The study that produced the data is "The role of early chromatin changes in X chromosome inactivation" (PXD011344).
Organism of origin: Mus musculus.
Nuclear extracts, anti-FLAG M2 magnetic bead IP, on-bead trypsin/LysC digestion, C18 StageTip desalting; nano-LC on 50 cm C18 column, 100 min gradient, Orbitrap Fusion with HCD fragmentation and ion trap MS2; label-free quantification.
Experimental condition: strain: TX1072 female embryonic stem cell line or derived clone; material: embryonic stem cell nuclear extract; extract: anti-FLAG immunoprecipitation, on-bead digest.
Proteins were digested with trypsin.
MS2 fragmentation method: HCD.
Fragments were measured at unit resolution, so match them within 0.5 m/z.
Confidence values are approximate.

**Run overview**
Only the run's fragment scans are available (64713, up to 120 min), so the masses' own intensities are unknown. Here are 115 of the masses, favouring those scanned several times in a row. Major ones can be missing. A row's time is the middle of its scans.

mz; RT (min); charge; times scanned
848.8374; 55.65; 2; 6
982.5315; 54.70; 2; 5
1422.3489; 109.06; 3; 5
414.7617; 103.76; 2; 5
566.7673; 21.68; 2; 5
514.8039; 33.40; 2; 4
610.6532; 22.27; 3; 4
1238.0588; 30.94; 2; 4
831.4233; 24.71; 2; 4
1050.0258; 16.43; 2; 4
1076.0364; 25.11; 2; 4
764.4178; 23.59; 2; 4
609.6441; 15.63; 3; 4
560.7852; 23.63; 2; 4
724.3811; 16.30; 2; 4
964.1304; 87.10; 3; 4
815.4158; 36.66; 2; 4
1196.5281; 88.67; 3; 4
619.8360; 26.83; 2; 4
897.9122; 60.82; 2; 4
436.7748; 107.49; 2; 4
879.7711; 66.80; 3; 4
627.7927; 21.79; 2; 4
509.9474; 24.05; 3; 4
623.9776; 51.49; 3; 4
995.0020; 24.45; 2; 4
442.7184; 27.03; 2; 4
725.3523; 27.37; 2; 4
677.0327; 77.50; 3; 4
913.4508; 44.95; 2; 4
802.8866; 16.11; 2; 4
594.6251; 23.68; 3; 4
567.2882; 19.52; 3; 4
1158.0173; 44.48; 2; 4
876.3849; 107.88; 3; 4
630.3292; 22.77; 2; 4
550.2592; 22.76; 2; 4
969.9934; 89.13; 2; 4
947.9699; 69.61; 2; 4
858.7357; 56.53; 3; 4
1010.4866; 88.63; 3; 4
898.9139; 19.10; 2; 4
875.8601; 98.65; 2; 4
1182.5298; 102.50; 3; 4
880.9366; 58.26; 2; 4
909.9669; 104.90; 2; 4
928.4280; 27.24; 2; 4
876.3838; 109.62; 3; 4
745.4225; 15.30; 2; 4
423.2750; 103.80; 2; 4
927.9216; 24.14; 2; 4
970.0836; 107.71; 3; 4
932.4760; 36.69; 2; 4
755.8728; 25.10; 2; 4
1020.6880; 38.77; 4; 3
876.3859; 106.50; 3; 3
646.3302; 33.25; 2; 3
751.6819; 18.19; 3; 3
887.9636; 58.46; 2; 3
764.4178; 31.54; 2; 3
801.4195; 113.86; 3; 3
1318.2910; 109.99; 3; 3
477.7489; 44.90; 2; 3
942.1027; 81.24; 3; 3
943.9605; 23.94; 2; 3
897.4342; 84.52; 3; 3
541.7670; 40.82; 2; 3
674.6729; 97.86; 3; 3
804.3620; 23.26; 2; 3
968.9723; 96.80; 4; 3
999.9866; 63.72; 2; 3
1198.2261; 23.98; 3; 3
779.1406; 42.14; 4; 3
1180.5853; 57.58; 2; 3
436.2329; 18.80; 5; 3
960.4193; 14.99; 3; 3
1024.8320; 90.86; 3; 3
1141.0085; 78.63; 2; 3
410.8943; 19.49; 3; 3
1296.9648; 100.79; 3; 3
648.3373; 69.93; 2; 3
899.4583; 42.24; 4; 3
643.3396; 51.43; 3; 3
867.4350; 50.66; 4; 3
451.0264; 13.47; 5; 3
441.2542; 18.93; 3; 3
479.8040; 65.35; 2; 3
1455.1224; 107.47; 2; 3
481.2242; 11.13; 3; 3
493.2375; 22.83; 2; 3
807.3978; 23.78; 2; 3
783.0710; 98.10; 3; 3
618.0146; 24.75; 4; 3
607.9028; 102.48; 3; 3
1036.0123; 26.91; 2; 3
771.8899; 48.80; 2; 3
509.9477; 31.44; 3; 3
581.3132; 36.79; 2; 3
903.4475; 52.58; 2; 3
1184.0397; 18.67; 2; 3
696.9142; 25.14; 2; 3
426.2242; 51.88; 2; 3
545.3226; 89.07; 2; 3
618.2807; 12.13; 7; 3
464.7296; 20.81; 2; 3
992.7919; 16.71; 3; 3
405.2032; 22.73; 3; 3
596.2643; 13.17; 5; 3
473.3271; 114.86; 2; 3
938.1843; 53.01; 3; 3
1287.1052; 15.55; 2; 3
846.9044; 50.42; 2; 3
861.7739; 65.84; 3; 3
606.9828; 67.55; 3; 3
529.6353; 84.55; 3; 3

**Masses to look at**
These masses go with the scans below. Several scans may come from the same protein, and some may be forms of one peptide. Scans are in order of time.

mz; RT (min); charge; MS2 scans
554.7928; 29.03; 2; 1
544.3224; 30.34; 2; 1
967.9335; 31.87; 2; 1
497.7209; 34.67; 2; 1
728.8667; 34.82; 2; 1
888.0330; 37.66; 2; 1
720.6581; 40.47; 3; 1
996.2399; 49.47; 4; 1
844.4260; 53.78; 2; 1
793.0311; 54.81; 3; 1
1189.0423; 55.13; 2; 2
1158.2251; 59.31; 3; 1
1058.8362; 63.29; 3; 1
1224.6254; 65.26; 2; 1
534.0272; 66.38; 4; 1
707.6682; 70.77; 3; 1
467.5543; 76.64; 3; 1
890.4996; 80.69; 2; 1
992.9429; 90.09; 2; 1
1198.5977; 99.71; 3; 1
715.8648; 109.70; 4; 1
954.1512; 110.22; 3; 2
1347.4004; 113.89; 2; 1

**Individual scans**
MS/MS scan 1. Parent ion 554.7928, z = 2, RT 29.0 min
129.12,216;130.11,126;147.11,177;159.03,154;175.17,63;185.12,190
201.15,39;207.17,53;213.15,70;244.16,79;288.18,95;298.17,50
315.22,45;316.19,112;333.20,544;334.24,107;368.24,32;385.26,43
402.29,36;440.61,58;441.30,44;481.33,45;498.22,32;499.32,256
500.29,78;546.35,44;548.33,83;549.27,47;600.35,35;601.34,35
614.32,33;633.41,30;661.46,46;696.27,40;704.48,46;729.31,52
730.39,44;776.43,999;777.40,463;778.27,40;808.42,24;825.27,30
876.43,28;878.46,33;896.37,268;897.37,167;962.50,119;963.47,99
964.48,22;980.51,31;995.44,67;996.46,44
Assignments: y1 at 147.11; y2 at 333.20; y7 at 995.44; b3 at 385.26; b5 at 661.46; b6 at 776.43; b7 at 962.50; y1-H2O at 129.12; y2-H2O at 315.22; y2-NH3 at 316.19; b3-NH3 at 368.24; b4-NH3 at 481.33; a2 at 201.15; a5 at 633.41; imm(W) at 159.03; b6 iso1 at 777.40; y7 iso1 at 996.46
Top candidate: IDRLYDWK
Confidence: firm, 99%
From: Eukaryotic translation initiation factor 5B (Eif5b, Q05D44)

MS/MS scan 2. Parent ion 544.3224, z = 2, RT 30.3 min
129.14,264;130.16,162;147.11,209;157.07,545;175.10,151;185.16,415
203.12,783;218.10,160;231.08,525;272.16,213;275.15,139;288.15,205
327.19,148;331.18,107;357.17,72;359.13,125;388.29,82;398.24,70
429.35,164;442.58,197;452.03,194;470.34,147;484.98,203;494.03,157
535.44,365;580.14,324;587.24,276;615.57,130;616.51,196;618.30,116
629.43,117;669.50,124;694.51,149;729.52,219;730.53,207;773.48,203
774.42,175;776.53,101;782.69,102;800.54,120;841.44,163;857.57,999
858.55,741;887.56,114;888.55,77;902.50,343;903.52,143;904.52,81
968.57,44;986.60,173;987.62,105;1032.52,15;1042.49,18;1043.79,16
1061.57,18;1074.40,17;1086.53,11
Assignments: y1 at 147.11; y2 at 275.15; y3 at 388.29; y5 at 616.51; y6 at 729.52; y7 at 800.54; y8 at 857.57; y8^2 at 429.35; y9 at 986.60; y9^2 at 494.03; b2 at 231.08; b3 at 288.15; b4 at 359.13; b6 at 587.24; y1-H2O at 129.14; y9-H2O at 968.57; y9-H2O^2 at 484.98; a2 at 203.12; a4 at 331.18; precursor-H2O^2 at 535.44; y9 iso1 at 987.62
Top candidate: TEGALDLLKK
Confidence: firm, 99%
From: Transcription elongation factor A protein 3 (Tcea3, P23881)

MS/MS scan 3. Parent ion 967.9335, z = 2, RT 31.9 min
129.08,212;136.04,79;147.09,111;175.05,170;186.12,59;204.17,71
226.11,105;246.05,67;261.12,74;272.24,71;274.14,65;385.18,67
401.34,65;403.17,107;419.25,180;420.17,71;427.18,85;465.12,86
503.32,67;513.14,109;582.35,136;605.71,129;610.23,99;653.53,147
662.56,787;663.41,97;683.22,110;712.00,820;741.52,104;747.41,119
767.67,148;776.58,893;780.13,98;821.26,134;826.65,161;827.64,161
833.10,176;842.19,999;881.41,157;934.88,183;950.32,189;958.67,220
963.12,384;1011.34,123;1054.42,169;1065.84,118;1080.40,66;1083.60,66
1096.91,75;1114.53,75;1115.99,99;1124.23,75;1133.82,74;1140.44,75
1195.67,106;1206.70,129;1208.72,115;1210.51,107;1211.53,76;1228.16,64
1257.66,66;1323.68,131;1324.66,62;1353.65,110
Assignments: y1 at 147.09; y2 at 261.12; y4 at 419.25; y5 at 582.35; y6 at 683.22; y9 at 1054.42; y10 at 1210.51; y11 at 1323.68; y11^2 at 662.56; y12^2 at 712.00; y13^2 at 776.58; b4 at 513.14; b7 at 881.41; b11 at 1353.65; y1-H2O at 129.08; y4-H2O at 401.34; y11-H2O^2 at 653.53; imm(Y) at 136.04; y4 iso1 at 420.17; y10 iso1 at 1211.53; y11 iso1 at 1324.66
Top candidate: TC(+31.99)M(+15.99)EVLRENQTYGTNK
Confidence: good, 85%
From: Kinesin-like protein KIF23 (Kif23, E9Q5G3)

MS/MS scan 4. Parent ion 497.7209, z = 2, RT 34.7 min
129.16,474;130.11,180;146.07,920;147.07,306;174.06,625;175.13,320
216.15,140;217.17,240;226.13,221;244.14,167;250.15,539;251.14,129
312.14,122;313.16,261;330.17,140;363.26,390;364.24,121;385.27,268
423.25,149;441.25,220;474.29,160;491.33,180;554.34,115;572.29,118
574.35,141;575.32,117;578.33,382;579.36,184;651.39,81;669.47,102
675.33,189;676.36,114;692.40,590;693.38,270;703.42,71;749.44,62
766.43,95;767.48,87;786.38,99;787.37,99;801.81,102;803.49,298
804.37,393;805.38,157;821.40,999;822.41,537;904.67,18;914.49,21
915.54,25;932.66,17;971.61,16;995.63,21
Assignments: y2 at 250.15; y3 at 363.26; y4 at 491.33; y5 at 578.33; y6 at 692.40; y7 at 821.40; b1 at 174.06; y1-H2O at 129.16; y4-NH3 at 474.29; y6-NH3 at 675.33; y7-NH3 at 804.37; a1 at 146.07; y3 iso1 at 364.24; y5 iso1 at 579.36; y6 iso1 at 693.38; y7-NH3 iso1 at 805.38; y7 iso1 at 822.41
Top candidate: (+42.01)-MENSQLCK
Confidence: firm, 99%
From: Heterogeneous nuclear ribonucleoprotein A0 (Hnrnpa0, Q9CX86)

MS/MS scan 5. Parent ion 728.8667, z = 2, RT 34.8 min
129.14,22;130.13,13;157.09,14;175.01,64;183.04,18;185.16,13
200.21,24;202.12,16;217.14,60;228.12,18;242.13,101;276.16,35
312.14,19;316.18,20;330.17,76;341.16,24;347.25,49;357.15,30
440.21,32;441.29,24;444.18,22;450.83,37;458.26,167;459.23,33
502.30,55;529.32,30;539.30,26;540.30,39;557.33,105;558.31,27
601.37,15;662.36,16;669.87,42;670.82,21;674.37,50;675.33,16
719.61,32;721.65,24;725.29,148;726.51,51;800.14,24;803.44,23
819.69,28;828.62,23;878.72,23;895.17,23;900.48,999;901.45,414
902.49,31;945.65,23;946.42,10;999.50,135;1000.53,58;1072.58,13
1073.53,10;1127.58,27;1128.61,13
Assignments: y1 at 175.01; y2 at 276.16; y4 at 502.30; y6 at 674.37; y7 at 803.44; y8 at 900.48; y8^2 at 450.83; y9 at 999.50; y10 at 1127.58; b2 at 217.14; b3 at 330.17; b4 at 458.26; b5 at 557.33; y1-H2O at 157.09; b3-H2O at 312.14; b4-H2O at 440.21; b5-H2O at 539.30; b5-NH3 at 540.30; a5 at 529.32; b4 iso1 at 459.23; b5 iso1 at 558.31; y6 iso1 at 675.33; y8 iso1 at 901.45; y9 iso1 at 1000.53; y10 iso1 at 1128.61
Top candidate: TDLQVPETAPETR
Confidence: firm, 99%
From: Telomere-associated protein RIF1 (Rif1, Q6PR54)

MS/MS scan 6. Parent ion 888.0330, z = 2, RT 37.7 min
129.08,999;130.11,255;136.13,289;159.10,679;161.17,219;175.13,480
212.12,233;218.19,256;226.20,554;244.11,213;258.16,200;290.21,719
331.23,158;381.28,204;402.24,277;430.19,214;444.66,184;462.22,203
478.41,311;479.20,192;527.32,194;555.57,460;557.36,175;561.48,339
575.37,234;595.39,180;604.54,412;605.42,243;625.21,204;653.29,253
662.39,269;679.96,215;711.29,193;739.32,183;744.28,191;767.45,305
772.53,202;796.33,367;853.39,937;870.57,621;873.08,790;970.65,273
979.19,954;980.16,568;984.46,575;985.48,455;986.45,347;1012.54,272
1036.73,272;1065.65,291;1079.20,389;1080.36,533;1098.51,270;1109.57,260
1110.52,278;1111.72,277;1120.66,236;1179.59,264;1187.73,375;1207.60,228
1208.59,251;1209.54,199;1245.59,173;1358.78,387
Assignments: none
Top candidate: unidentified

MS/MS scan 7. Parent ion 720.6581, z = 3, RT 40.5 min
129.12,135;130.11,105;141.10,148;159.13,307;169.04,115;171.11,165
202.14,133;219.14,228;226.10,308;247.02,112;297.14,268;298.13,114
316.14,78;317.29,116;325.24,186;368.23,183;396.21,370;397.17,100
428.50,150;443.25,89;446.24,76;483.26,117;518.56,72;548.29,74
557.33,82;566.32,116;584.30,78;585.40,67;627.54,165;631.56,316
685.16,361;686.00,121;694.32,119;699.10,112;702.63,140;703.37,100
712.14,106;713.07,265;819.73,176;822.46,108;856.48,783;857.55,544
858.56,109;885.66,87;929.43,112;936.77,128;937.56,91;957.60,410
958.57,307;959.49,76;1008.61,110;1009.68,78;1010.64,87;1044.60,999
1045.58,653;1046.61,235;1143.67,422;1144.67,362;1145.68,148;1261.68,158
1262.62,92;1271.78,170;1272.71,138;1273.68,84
Assignments: y4 at 443.25; y5 at 557.33; y6 at 694.32; y7 at 822.46; y9^2 at 518.56; y11 at 1261.68; y11^2 at 631.56; y12^2 at 713.07; y15^2 at 885.66; y16^2 at 929.43; y17^2 at 957.60; b2 at 247.02; a2 at 219.14; y11 iso1 at 1262.62
Top candidate: DMGSCEIYPQTIQHNPNGR
Confidence: good, 90%
From: Coatomer subunit beta' (Copb2, O55029)

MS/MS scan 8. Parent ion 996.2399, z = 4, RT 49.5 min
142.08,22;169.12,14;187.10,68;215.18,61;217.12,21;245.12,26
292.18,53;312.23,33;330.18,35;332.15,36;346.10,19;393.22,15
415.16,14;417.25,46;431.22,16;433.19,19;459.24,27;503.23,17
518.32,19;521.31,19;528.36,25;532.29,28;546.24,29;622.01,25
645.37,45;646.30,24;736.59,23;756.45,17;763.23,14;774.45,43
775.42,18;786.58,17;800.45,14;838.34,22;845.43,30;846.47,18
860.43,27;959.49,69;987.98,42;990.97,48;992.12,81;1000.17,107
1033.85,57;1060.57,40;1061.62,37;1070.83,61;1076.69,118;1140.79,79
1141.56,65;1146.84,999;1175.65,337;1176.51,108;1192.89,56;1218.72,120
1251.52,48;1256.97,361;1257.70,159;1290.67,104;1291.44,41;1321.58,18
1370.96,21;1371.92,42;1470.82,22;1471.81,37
Assignments: y3 at 417.25; y4 at 532.29; y5 at 645.37; y6 at 774.45; y7 at 845.43; y8 at 959.49; y11^2 at 622.01; y18^2 at 1000.17; y22^2 at 1192.89; y25^2 at 1371.92; y29^3 at 1076.69; y32^3 at 1175.65; y33^3 at 1218.72; y35^3 at 1290.67; b2 at 215.18; b3 at 330.18; b4 at 459.24; b5 at 546.24; b13 at 1470.82; b25^2 at 1370.96; b3-H2O at 312.23; b5-H2O at 528.36; a2 at 187.10; y23^2 or y34^3 at 1256.97; precursor-H2O^4 at 992.12; y5 iso1 at 646.30; y6 iso1 at 775.42; y7 iso1 at 846.47
Top candidate: LTDESPIQENLTEKGNTLPERTSGEPSVNAEIDQNR
Confidence: firm, 99%
From: Telomere-associated protein RIF1 (Rif1, Q6PR54)

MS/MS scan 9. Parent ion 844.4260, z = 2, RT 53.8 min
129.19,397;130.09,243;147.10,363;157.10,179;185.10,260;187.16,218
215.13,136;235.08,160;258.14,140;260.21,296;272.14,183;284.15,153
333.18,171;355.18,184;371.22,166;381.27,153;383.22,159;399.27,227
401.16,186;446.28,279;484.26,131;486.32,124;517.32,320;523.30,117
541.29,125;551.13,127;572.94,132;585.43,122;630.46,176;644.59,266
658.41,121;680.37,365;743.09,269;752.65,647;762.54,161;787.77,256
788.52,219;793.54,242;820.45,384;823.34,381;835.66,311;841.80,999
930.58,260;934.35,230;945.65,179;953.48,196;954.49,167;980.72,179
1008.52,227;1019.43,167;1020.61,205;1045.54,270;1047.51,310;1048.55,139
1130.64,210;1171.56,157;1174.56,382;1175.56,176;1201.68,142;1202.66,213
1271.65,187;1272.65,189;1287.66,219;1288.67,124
Assignments: y1 at 147.10; y2 at 260.21; y4 at 517.32; y5 at 680.37; y6 at 793.54; y7 at 930.58; y8 at 1045.54; y8^2 at 523.30; y9 at 1174.56; y10 at 1287.66; y10^2 at 644.59; y12^2 at 752.65; b2 at 185.10; b3 at 272.14; b4 at 401.16; b9 at 1008.52; b10 at 1171.56; y1-H2O at 129.19; y3-H2O at 371.22; b4-H2O at 383.22; a2 at 157.10; a5 at 486.32; a11 at 1271.65; precursor-H2O^2 at 835.66; y9 iso1 at 1175.56; y10 iso1 at 1288.67
Top candidate: LASEIEDHIYQELK
Confidence: good, 90%
From: Transcription elongation factor A protein 3 (Tcea3, P23881)

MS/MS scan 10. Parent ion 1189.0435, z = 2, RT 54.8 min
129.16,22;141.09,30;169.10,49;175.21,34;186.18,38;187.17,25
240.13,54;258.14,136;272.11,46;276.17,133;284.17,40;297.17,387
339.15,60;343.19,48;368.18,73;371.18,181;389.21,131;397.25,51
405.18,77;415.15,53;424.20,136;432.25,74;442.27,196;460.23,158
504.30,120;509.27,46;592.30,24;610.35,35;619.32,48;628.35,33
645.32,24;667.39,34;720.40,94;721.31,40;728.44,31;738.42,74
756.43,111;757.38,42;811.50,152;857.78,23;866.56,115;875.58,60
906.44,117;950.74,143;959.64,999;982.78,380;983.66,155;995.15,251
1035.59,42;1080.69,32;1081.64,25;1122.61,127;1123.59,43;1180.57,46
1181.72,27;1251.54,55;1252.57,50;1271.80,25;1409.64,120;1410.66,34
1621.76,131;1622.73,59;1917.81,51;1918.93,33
Assignments: y3 at 405.18; y4 at 504.30; y5 at 619.32; y6 at 720.40; y7 at 906.44; y8 at 1035.59; y9 at 1122.61; y10 at 1251.54; y12 at 1409.64; y14 at 1621.76; y14^2 at 811.50; y15^2 at 875.58; y17 at 1917.81; y17^2 at 959.64; y18^2 at 995.15; b4 at 389.21; b5 at 460.23; b7 at 628.35; b8 at 756.43; y15-H2O^2 at 866.56; y17-H2O^2 at 950.74; b4-H2O at 371.18; b5-H2O at 442.27; b7-H2O at 610.35; b8-H2O at 738.42; a5 at 432.25; a8 at 728.44; b3-H2O or y2-H2O at 258.14; b3 or y2 at 276.17; y6 iso1 at 721.31; b8 iso1 at 757.38; y9 iso1 at 1123.59; y10 iso1 at 1252.57; y12 iso1 at 1410.66; y14 iso1 at 1622.73; y17 iso1 at 1918.93
Top candidate: SSTLAPAQPDGTESEWTDVETR
Confidence: firm, 98%
From: Kinesin-like protein KIF23 (Kif23, E9Q5G3)

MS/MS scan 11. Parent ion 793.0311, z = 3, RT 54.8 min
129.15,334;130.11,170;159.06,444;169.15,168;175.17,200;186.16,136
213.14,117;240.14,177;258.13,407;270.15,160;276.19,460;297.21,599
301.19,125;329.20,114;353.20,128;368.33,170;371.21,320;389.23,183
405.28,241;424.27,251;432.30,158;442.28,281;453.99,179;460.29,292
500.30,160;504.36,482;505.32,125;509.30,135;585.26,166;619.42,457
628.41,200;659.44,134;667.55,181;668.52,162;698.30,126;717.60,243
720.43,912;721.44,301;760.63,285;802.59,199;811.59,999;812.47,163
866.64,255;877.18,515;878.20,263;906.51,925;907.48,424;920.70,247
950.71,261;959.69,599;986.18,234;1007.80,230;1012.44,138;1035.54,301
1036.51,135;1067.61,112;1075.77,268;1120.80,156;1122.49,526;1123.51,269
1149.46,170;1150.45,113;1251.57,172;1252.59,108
Same neutral mass as scan 10, in a different charge state and at about the same time. The peaks in common include that scan's y5, y6, y7, y8, y9, y10, y14^2 and y17^2.
Assignments: y3 at 405.28; y4 at 504.36; y5 at 619.42; y6 at 720.43; y7 at 906.51; y7^2 at 453.99; y8 at 1035.54; y9 at 1122.49; y10 at 1251.57; y14^2 at 811.59; y17^2 at 959.69; b4 at 389.23; b5 at 460.29; b7 at 628.41; y14-H2O^2 at 802.59; y15-H2O^2 at 866.64; y18-H2O^2 at 986.18; b3-H2O at 258.13; b4-H2O at 371.21; b5-H2O at 442.28; a5 at 432.30; y1 or b2 at 175.17; y2 or b3 at 276.19; imm(W) at 159.06; y4 iso1 at 505.32; y6 iso1 at 721.44; y7 iso1 at 907.48; y8 iso1 at 1036.51; y9 iso1 at 1123.51; y10 iso1 at 1252.59
Top candidate: SSTLAPAQPDGTESEWTDVETR
Confidence: firm, 99%
From: Kinesin-like protein KIF23 (Kif23, E9Q5G3)

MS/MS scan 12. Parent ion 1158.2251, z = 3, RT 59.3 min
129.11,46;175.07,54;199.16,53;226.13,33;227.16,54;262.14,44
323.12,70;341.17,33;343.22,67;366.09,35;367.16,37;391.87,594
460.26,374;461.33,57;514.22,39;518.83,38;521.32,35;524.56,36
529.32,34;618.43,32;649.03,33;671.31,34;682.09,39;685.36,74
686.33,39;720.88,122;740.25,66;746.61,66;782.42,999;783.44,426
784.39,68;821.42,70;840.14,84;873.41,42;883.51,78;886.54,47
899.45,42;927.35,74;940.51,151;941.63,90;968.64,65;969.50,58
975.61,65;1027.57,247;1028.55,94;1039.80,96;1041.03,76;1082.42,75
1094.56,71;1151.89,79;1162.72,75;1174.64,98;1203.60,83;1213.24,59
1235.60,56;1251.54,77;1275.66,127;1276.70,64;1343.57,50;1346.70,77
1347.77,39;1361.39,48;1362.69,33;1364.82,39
Assignments: y1 at 175.07; y2 at 262.14; y4 at 460.26; y6 at 685.36; y6^2 at 343.22; y7 at 782.42; y7^2 at 391.87; y8 at 883.51; y9 at 940.51; y10 at 1027.57; y11 at 1174.64; y12 at 1275.66; y13 at 1346.70; b2 at 227.16; b4-H2O at 367.16; a2 at 199.16; y4 iso1 at 461.33; y6 iso1 at 686.33; y7 iso1 at 783.44; y9 iso1 at 941.63; y10 iso1 at 1028.55; y12 iso1 at 1276.70; y13 iso1 at 1347.77
Top candidate: ILSAESSSSTETSVVSSSSVSNATFSGTPPQPTSR
Confidence: good, 90%
From: Telomere-associated protein RIF1 (Rif1, Q6PR54)

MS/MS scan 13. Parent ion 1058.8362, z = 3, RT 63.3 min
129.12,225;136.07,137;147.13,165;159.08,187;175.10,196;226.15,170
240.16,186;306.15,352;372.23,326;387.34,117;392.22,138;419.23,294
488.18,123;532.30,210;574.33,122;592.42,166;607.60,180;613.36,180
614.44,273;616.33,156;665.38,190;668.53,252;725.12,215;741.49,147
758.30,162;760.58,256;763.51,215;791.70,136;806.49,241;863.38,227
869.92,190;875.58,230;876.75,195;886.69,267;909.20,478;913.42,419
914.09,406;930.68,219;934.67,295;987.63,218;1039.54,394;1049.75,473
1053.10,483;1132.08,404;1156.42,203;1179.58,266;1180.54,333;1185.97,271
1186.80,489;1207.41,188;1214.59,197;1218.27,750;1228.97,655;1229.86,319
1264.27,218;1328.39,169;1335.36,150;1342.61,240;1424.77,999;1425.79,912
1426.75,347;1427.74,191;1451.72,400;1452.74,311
Assignments: y1 at 147.13; y3 at 372.23; y6 at 758.30; y7 at 886.69; y11 at 1156.42; y12^2 at 607.60; y13 at 1342.61; y18^3 at 614.44; y25^2 at 1264.27; y26^2 at 1328.39; b4 at 419.23; b7 at 763.51; b11 at 1207.41; b13^2 at 668.53; b14^2 at 725.12; b15^2 at 760.58; y1-H2O at 129.12; y6-NH3 at 741.49; a11 at 1179.58; precursor-H2O^3 at 1053.10
Top candidate: SEDSTKDDTDLGALAAEIEGAGAAKEQEPQK
Confidence: firm, 99%
From: Eukaryotic translation initiation factor 5B (Eif5b, Q05D44)

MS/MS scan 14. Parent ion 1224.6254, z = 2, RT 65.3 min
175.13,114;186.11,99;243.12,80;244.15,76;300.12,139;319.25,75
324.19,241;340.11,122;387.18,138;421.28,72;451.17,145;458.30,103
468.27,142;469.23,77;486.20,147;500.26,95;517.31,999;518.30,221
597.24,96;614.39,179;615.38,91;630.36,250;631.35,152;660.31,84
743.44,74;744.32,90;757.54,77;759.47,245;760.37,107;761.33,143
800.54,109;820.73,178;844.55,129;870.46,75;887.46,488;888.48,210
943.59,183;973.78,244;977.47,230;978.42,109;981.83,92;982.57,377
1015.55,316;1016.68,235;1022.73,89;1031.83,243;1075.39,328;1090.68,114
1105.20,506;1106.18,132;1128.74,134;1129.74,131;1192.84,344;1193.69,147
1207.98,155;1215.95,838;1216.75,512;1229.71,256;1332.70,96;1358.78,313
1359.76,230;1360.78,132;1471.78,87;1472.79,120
Assignments: y1 at 175.13; y3 at 319.25; y5 at 517.31; y6 at 630.36; y7 at 759.47; y8 at 887.46; y9 at 1015.55; y10 at 1128.74; y11 at 1229.71; y12 at 1358.78; y13 at 1471.78; y18^2 at 1031.83; y19^2 at 1075.39; b4 at 300.12; b5 at 387.18; b6 at 486.20; b7 at 614.39; b8 at 761.33; b10 at 977.47; b11 at 1090.68; y5-NH3 at 500.26; y8-NH3 at 870.46; y18-H2O^2 at 1022.73; b6-H2O at 468.27; b7-NH3 at 597.24; b8-H2O at 743.44; b8-NH3 at 744.32; a6 at 458.30; y15^2 or b9-H2O at 844.55; precursor-H2O^2 at 1215.95; y5 iso1 at 518.30; y7 iso1 at 760.37; y8 iso1 at 888.48; b10 iso1 at 978.42; y9 iso1 at 1016.68; y12 iso1 at 1359.76
Top candidate: GGGQSVQFTDIETLKQELPTGSR
Confidence: firm, 99%
From: Kinesin-like protein KIF23 (Kif23, E9Q5G3)

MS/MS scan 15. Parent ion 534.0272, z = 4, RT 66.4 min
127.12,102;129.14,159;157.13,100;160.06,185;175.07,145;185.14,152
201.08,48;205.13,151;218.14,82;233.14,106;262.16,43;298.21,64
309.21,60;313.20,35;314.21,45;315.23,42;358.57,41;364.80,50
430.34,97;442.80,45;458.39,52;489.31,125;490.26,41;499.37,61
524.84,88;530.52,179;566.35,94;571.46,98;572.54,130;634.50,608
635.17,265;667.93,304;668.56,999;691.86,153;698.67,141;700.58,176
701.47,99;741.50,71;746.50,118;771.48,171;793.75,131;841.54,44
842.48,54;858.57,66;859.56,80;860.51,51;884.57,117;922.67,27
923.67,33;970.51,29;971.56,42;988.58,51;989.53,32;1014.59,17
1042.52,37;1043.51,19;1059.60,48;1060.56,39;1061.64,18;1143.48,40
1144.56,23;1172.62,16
Assignments: y1 at 175.07; y4 at 489.31; y5^2 at 309.21; y6 at 746.50; y7 at 859.56; y7^2 at 430.34; y8 at 988.58; y9 at 1059.60; y9^2 at 530.52; y10 at 1172.62; y14^2 at 793.75; y15^3 at 572.54; y16^2 at 922.67; y17^3 at 634.50; y18^3 at 667.93; b2 at 233.14; y1-H2O at 157.13; y7-H2O at 841.54; y7-NH3 at 842.48; y8-H2O at 970.51; a2 at 205.13; y4 iso1 at 490.26; y7 iso1 at 860.51; y8 iso1 at 989.53; y9 iso1 at 1060.56
Top candidate: MTGEEGKEVIAEIEKNLSR
Confidence: firm, 99%
From: Telomere-associated protein RIF1 (Rif1, Q6PR54)

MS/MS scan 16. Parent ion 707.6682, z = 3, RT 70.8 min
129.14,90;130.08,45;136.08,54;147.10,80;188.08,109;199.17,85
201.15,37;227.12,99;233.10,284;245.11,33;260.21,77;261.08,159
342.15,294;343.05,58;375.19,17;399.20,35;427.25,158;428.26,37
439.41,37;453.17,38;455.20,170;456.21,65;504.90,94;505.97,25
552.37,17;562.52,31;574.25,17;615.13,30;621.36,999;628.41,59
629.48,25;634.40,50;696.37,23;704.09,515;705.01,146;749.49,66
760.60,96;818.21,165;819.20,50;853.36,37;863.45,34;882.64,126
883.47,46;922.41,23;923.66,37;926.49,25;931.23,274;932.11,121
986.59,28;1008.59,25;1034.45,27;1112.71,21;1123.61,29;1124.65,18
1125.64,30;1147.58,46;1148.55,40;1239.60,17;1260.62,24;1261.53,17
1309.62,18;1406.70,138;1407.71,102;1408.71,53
Assignments: y1 at 147.10; y2 at 260.21; y5 at 634.40; y6 at 749.49; y7^2 at 439.41; y8 at 1008.59; y8^2 at 504.90; y9 at 1123.61; y9^2 at 562.52; y11 at 1309.62; y12 at 1406.70; y12^2 at 704.09; y13^2 at 760.60; y15^2 at 882.64; y16^3 at 621.36; b2 at 261.08; y1-H2O at 129.14; y17-H2O^2 at 986.59; a2 at 233.10; y14^2 or b14^2 at 818.21; y16^2 or b16^2 at 931.23; y9 iso1 at 1124.65; y12 iso1 at 1407.71
Top candidate: MEPEDIPADDMKDFNIIK
Confidence: firm, 99%
From: Zinc finger and BTB domain-containing protein 1 (Zbtb1, Q91VL9)

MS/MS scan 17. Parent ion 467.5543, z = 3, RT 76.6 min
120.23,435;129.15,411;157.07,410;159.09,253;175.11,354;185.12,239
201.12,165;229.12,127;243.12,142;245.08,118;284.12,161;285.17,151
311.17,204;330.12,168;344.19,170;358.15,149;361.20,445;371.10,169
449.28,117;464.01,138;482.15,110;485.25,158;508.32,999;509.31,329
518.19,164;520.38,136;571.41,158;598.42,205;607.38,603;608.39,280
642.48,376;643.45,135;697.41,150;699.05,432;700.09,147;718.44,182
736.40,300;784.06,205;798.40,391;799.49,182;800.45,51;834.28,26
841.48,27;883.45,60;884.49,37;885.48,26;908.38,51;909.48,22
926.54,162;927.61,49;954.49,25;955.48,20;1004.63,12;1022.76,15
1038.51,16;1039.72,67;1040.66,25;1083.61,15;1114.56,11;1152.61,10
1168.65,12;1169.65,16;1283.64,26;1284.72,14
Assignments: y1 at 175.11; y2 at 361.20; y3 at 508.32; y4 at 607.38; y5 at 736.40; y6 at 883.45; y7 at 954.49; y8 at 1083.61; b5 at 518.19; y1-H2O at 157.07; y2-NH3 at 344.19; imm(F) at 120.23; imm(W) at 159.09; y3 iso1 at 509.31; y4 iso1 at 608.39; y6 iso1 at 884.49
Top candidate: STEEAFEVFWR
Confidence: firm, 99%
From: Kinesin-like protein KIF23 (Kif23, E9Q5G3)

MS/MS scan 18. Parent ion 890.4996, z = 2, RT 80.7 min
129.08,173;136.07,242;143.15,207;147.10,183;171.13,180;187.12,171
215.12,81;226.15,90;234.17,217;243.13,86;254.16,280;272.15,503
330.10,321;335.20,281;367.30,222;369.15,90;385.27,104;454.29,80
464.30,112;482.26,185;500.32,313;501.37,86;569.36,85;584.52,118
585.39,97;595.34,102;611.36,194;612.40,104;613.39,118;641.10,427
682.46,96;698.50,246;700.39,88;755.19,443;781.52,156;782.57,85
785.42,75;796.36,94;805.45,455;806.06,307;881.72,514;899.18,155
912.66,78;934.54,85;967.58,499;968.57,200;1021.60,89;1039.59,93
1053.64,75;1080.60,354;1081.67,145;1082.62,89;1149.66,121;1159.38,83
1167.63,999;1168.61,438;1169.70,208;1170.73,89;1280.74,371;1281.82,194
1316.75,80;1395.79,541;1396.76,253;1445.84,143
Assignments: y3 at 369.15; b2 at 143.15; b12^2 at 611.36; y4-H2O at 454.29; b3-H2O or y2-H2O at 254.16; y2 or b3 at 272.15; y14^2 or b15^2 at 755.19; precursor-H2O^2 at 881.72
Top candidate: AAEALALKLSRPSCPPR
Confidence: good, 85%
From: DBF4-type zinc finger-containing protein 2 homolog (Zdbf2, Q5SS00)

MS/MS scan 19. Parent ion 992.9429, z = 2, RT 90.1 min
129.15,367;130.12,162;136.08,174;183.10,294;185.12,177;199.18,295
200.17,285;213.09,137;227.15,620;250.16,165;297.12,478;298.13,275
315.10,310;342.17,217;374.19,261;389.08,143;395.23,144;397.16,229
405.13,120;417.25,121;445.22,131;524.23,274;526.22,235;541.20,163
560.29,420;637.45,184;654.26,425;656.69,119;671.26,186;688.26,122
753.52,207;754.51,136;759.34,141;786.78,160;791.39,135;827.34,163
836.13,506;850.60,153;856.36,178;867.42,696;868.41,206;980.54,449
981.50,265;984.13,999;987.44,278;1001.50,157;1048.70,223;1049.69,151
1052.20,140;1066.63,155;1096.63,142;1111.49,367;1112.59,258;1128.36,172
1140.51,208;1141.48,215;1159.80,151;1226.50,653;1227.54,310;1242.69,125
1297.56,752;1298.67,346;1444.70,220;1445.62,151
Assignments: y2 at 250.16; y3 at 397.16; y4 at 526.22; y5 at 654.26; y7 at 867.42; y8 at 980.54; y9 at 1111.49; y10 at 1226.50; y11 at 1297.56; y12 at 1444.70; y14^2 at 836.13; b3 at 315.10; b5 at 541.20; b6 at 688.26; b7 at 759.34; y1-H2O at 129.15; b2-NH3 at 183.10; b3-H2O at 297.12; b4-NH3 at 395.23; b5-NH3 at 524.23; b6-NH3 at 671.26; b8-H2O at 856.36; b9-H2O at 987.44; precursor-H2O^2 at 984.13; y7 iso1 at 868.41; y8 iso1 at 981.50; y9 iso1 at 1112.59; y10 iso1 at 1227.54; y11 iso1 at 1298.67; y12 iso1 at 1445.62
Top candidate: QADPEFADMINVQEFCK
Confidence: firm, 99%
From: Kinesin-like protein KIF23 (Kif23, E9Q5G3)

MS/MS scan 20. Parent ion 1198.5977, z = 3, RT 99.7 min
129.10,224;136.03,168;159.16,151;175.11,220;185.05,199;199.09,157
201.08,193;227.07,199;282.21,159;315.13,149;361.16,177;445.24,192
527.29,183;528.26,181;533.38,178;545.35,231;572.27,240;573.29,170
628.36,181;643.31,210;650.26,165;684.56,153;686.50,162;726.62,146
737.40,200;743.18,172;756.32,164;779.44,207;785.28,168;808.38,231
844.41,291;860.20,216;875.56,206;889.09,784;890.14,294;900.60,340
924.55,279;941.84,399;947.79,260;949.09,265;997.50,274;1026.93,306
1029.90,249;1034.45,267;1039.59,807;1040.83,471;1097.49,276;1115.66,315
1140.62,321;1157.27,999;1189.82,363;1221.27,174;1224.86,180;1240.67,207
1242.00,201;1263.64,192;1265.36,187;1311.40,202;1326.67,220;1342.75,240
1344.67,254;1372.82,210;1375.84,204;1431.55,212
Assignments: y1 at 175.11; y3 at 361.16; y5 at 533.38; y17^2 at 889.09; y27^2 at 1375.84; b3 at 315.13; b5 at 545.35; b8 at 844.41; b9 at 941.84; b11 at 1115.66; b27^2 at 1342.75; b2-NH3 at 199.09; b5-H2O at 527.29; b9-NH3 at 924.55; y21^2 or b11-H2O at 1097.49; imm(Y) at 136.03
Top candidate: SKVETPTTPSSPSTPTFAPAVCLLAPCYLTGDSVR
Confidence: good, 85%
From: Transcription elongation factor A protein 3 (Tcea3, P23881)

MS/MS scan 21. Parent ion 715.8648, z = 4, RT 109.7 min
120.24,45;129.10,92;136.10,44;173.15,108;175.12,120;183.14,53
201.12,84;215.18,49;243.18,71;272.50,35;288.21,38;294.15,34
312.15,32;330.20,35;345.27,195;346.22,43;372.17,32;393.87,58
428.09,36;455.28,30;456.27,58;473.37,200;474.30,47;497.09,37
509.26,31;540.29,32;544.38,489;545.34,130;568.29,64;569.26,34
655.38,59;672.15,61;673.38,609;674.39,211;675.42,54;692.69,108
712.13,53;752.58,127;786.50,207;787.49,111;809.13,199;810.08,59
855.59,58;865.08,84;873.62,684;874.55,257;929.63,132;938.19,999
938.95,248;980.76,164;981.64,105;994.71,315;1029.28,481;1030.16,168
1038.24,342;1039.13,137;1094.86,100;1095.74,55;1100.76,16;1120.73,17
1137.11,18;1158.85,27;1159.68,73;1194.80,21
Assignments: y1 at 175.12; y2 at 288.21; y3 at 345.27; y3^2 at 173.15; y4 at 473.37; y5 at 544.38; y6 at 673.38; y7 at 786.50; y7^2 at 393.87; b2^2 at 129.10; b3 at 372.17; b12^2 at 752.58; b13^2 at 809.13; b15^2 at 938.19; b16^2 at 994.71; b17^2 at 1038.24; b17^3 at 692.69; b18^2 at 1094.86; b20^2 at 1194.80; y4-H2O at 455.28; y4-NH3 at 456.27; y6-H2O at 655.38; y8-H2O at 855.59; b17-H2O^2 at 1029.28; y8 or b14^2 at 873.62; y4 iso1 at 474.30; y5 iso1 at 545.34; y6 iso1 at 674.39; y7 iso1 at 787.49
Top candidate: KQDFDENDILRELEELSLEAQGIR
Confidence: firm, 99%
From: Eukaryotic translation initiation factor 5B (Eif5b, Q05D44)

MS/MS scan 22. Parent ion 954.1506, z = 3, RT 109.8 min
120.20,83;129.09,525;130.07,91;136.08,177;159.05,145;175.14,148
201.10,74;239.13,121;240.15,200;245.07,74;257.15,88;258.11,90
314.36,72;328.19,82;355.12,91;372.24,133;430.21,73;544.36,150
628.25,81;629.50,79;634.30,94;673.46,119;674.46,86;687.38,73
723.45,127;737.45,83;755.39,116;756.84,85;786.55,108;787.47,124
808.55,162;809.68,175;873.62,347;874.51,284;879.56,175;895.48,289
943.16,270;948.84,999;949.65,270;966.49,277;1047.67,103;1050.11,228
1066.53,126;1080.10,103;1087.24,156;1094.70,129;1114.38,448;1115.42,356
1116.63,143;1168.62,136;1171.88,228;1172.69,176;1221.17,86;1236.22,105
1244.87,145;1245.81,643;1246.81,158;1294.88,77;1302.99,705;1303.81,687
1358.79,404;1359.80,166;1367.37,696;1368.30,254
The same neutral mass as scan 21, in a different charge state and at about the same time. Recurring here: that scan's b2^2, b3, b18^2, y1, y5, y6 and y7.
Assignments: y1 at 175.14; y5 at 544.36; y6 at 673.46; y7 at 786.55; y19^2 at 1114.38; y20^2 at 1171.88; y22^2 at 1302.99; b2 at 257.15; b2^2 at 129.09; b3 at 372.24; b5 at 634.30; b18^2 at 1094.70; y3-NH3 at 328.19; y21-H2O^2 at 1236.22; b2-H2O at 239.13; b2-NH3 at 240.15; b3-NH3 at 355.12; b7-H2O^2 at 430.21; y8 or b14^2 at 873.62; y11 or y21^2 at 1244.87; imm(F) at 120.20
Top candidate: KQDFDENDILRELEELSLEAQGIR
Confidence: firm, 99%
From: Eukaryotic translation initiation factor 5B (Eif5b, Q05D44)

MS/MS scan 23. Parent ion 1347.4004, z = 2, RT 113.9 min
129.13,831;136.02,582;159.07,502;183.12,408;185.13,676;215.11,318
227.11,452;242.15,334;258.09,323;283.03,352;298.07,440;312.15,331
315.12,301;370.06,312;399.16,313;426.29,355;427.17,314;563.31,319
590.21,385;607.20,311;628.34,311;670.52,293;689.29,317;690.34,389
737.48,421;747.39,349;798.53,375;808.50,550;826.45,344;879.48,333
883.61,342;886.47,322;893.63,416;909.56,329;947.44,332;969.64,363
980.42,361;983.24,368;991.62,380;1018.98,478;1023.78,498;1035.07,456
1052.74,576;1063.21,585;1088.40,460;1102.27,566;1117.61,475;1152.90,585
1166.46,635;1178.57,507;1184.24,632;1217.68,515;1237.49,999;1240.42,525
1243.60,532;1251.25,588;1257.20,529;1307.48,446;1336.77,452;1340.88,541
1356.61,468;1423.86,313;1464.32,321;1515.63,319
Assignments: none
Top candidate: no confident match

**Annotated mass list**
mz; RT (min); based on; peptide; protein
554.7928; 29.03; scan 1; IDRLYDWK; Eif5b
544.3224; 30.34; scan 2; TEGALDLLKK; Tcea3
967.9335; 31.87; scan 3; TC(+31.99)M(+15.99)EVLRENQTYGTNK; Kif23
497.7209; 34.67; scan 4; (+42.01)-MENSQLCK; Hnrnpa0
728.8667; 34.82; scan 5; TDLQVPETAPETR; Rif1
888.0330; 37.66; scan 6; unlabelled; -
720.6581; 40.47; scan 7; DMGSCEIYPQTIQHNPNGR; Copb2
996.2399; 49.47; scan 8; LTDESPIQENLTEKGNTLPERTSGEPSVNAEIDQNR; Rif1
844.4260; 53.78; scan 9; LASEIEDHIYQELK; Tcea3
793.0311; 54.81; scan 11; SSTLAPAQPDGTESEWTDVETR; Kif23
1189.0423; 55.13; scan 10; SSTLAPAQPDGTESEWTDVETR; Kif23
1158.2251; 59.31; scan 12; ILSAESSSSTETSVVSSSSVSNATFSGTPPQPTSR; Rif1
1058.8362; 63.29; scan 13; SEDSTKDDTDLGALAAEIEGAGAAKEQEPQK; Eif5b
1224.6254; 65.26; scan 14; GGGQSVQFTDIETLKQELPTGSR; Kif23
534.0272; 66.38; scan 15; MTGEEGKEVIAEIEKNLSR; Rif1
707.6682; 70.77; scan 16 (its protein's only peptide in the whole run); MEPEDIPADDMKDFNIIK; Zbtb1 (rests on one peptide)
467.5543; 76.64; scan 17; STEEAFEVFWR; Kif23
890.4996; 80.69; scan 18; AAEALALKLSRPSCPPR; Zdbf2
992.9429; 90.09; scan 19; QADPEFADMINVQEFCK; Kif23
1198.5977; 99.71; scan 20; SKVETPTTPSSPSTPTFAPAVCLLAPCYLTGDSVR; Tcea3
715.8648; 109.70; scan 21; KQDFDENDILRELEELSLEAQGIR; Eif5b
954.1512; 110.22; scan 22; KQDFDENDILRELEELSLEAQGIR; Eif5b
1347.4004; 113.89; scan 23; unlabelled; -

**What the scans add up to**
- Scans 1, 13, 21 and 22: 3 peptides of Eukaryotic translation initiation factor 5B (Eif5b, Q05D44). These scans cover residues 9-39, 50-73 and 754-761 of its 1216 residues.
- Scans 2, 9 and 20: 3 peptides of Transcription elongation factor A protein 3 (Tcea3, P23881). These scans cover residues 23-32, 153-187 and 214-227 of its 347 residues.
- Scans 3, 10, 11, 14, 17 and 19: 5 peptides of Kinesin-like protein KIF23 (Kif23, E9Q5G3). These scans cover residues 190-206, 272-282, 369-384, 878-900 and 904-925 of its 953 residues.
- Scans 5, 8, 12 and 15: 4 peptides of Telomere-associated protein RIF1 (Rif1, Q6PR54). These scans cover residues 37-55, 1178-1212, 1453-1488 and 1739-1751 of its 2419 residues.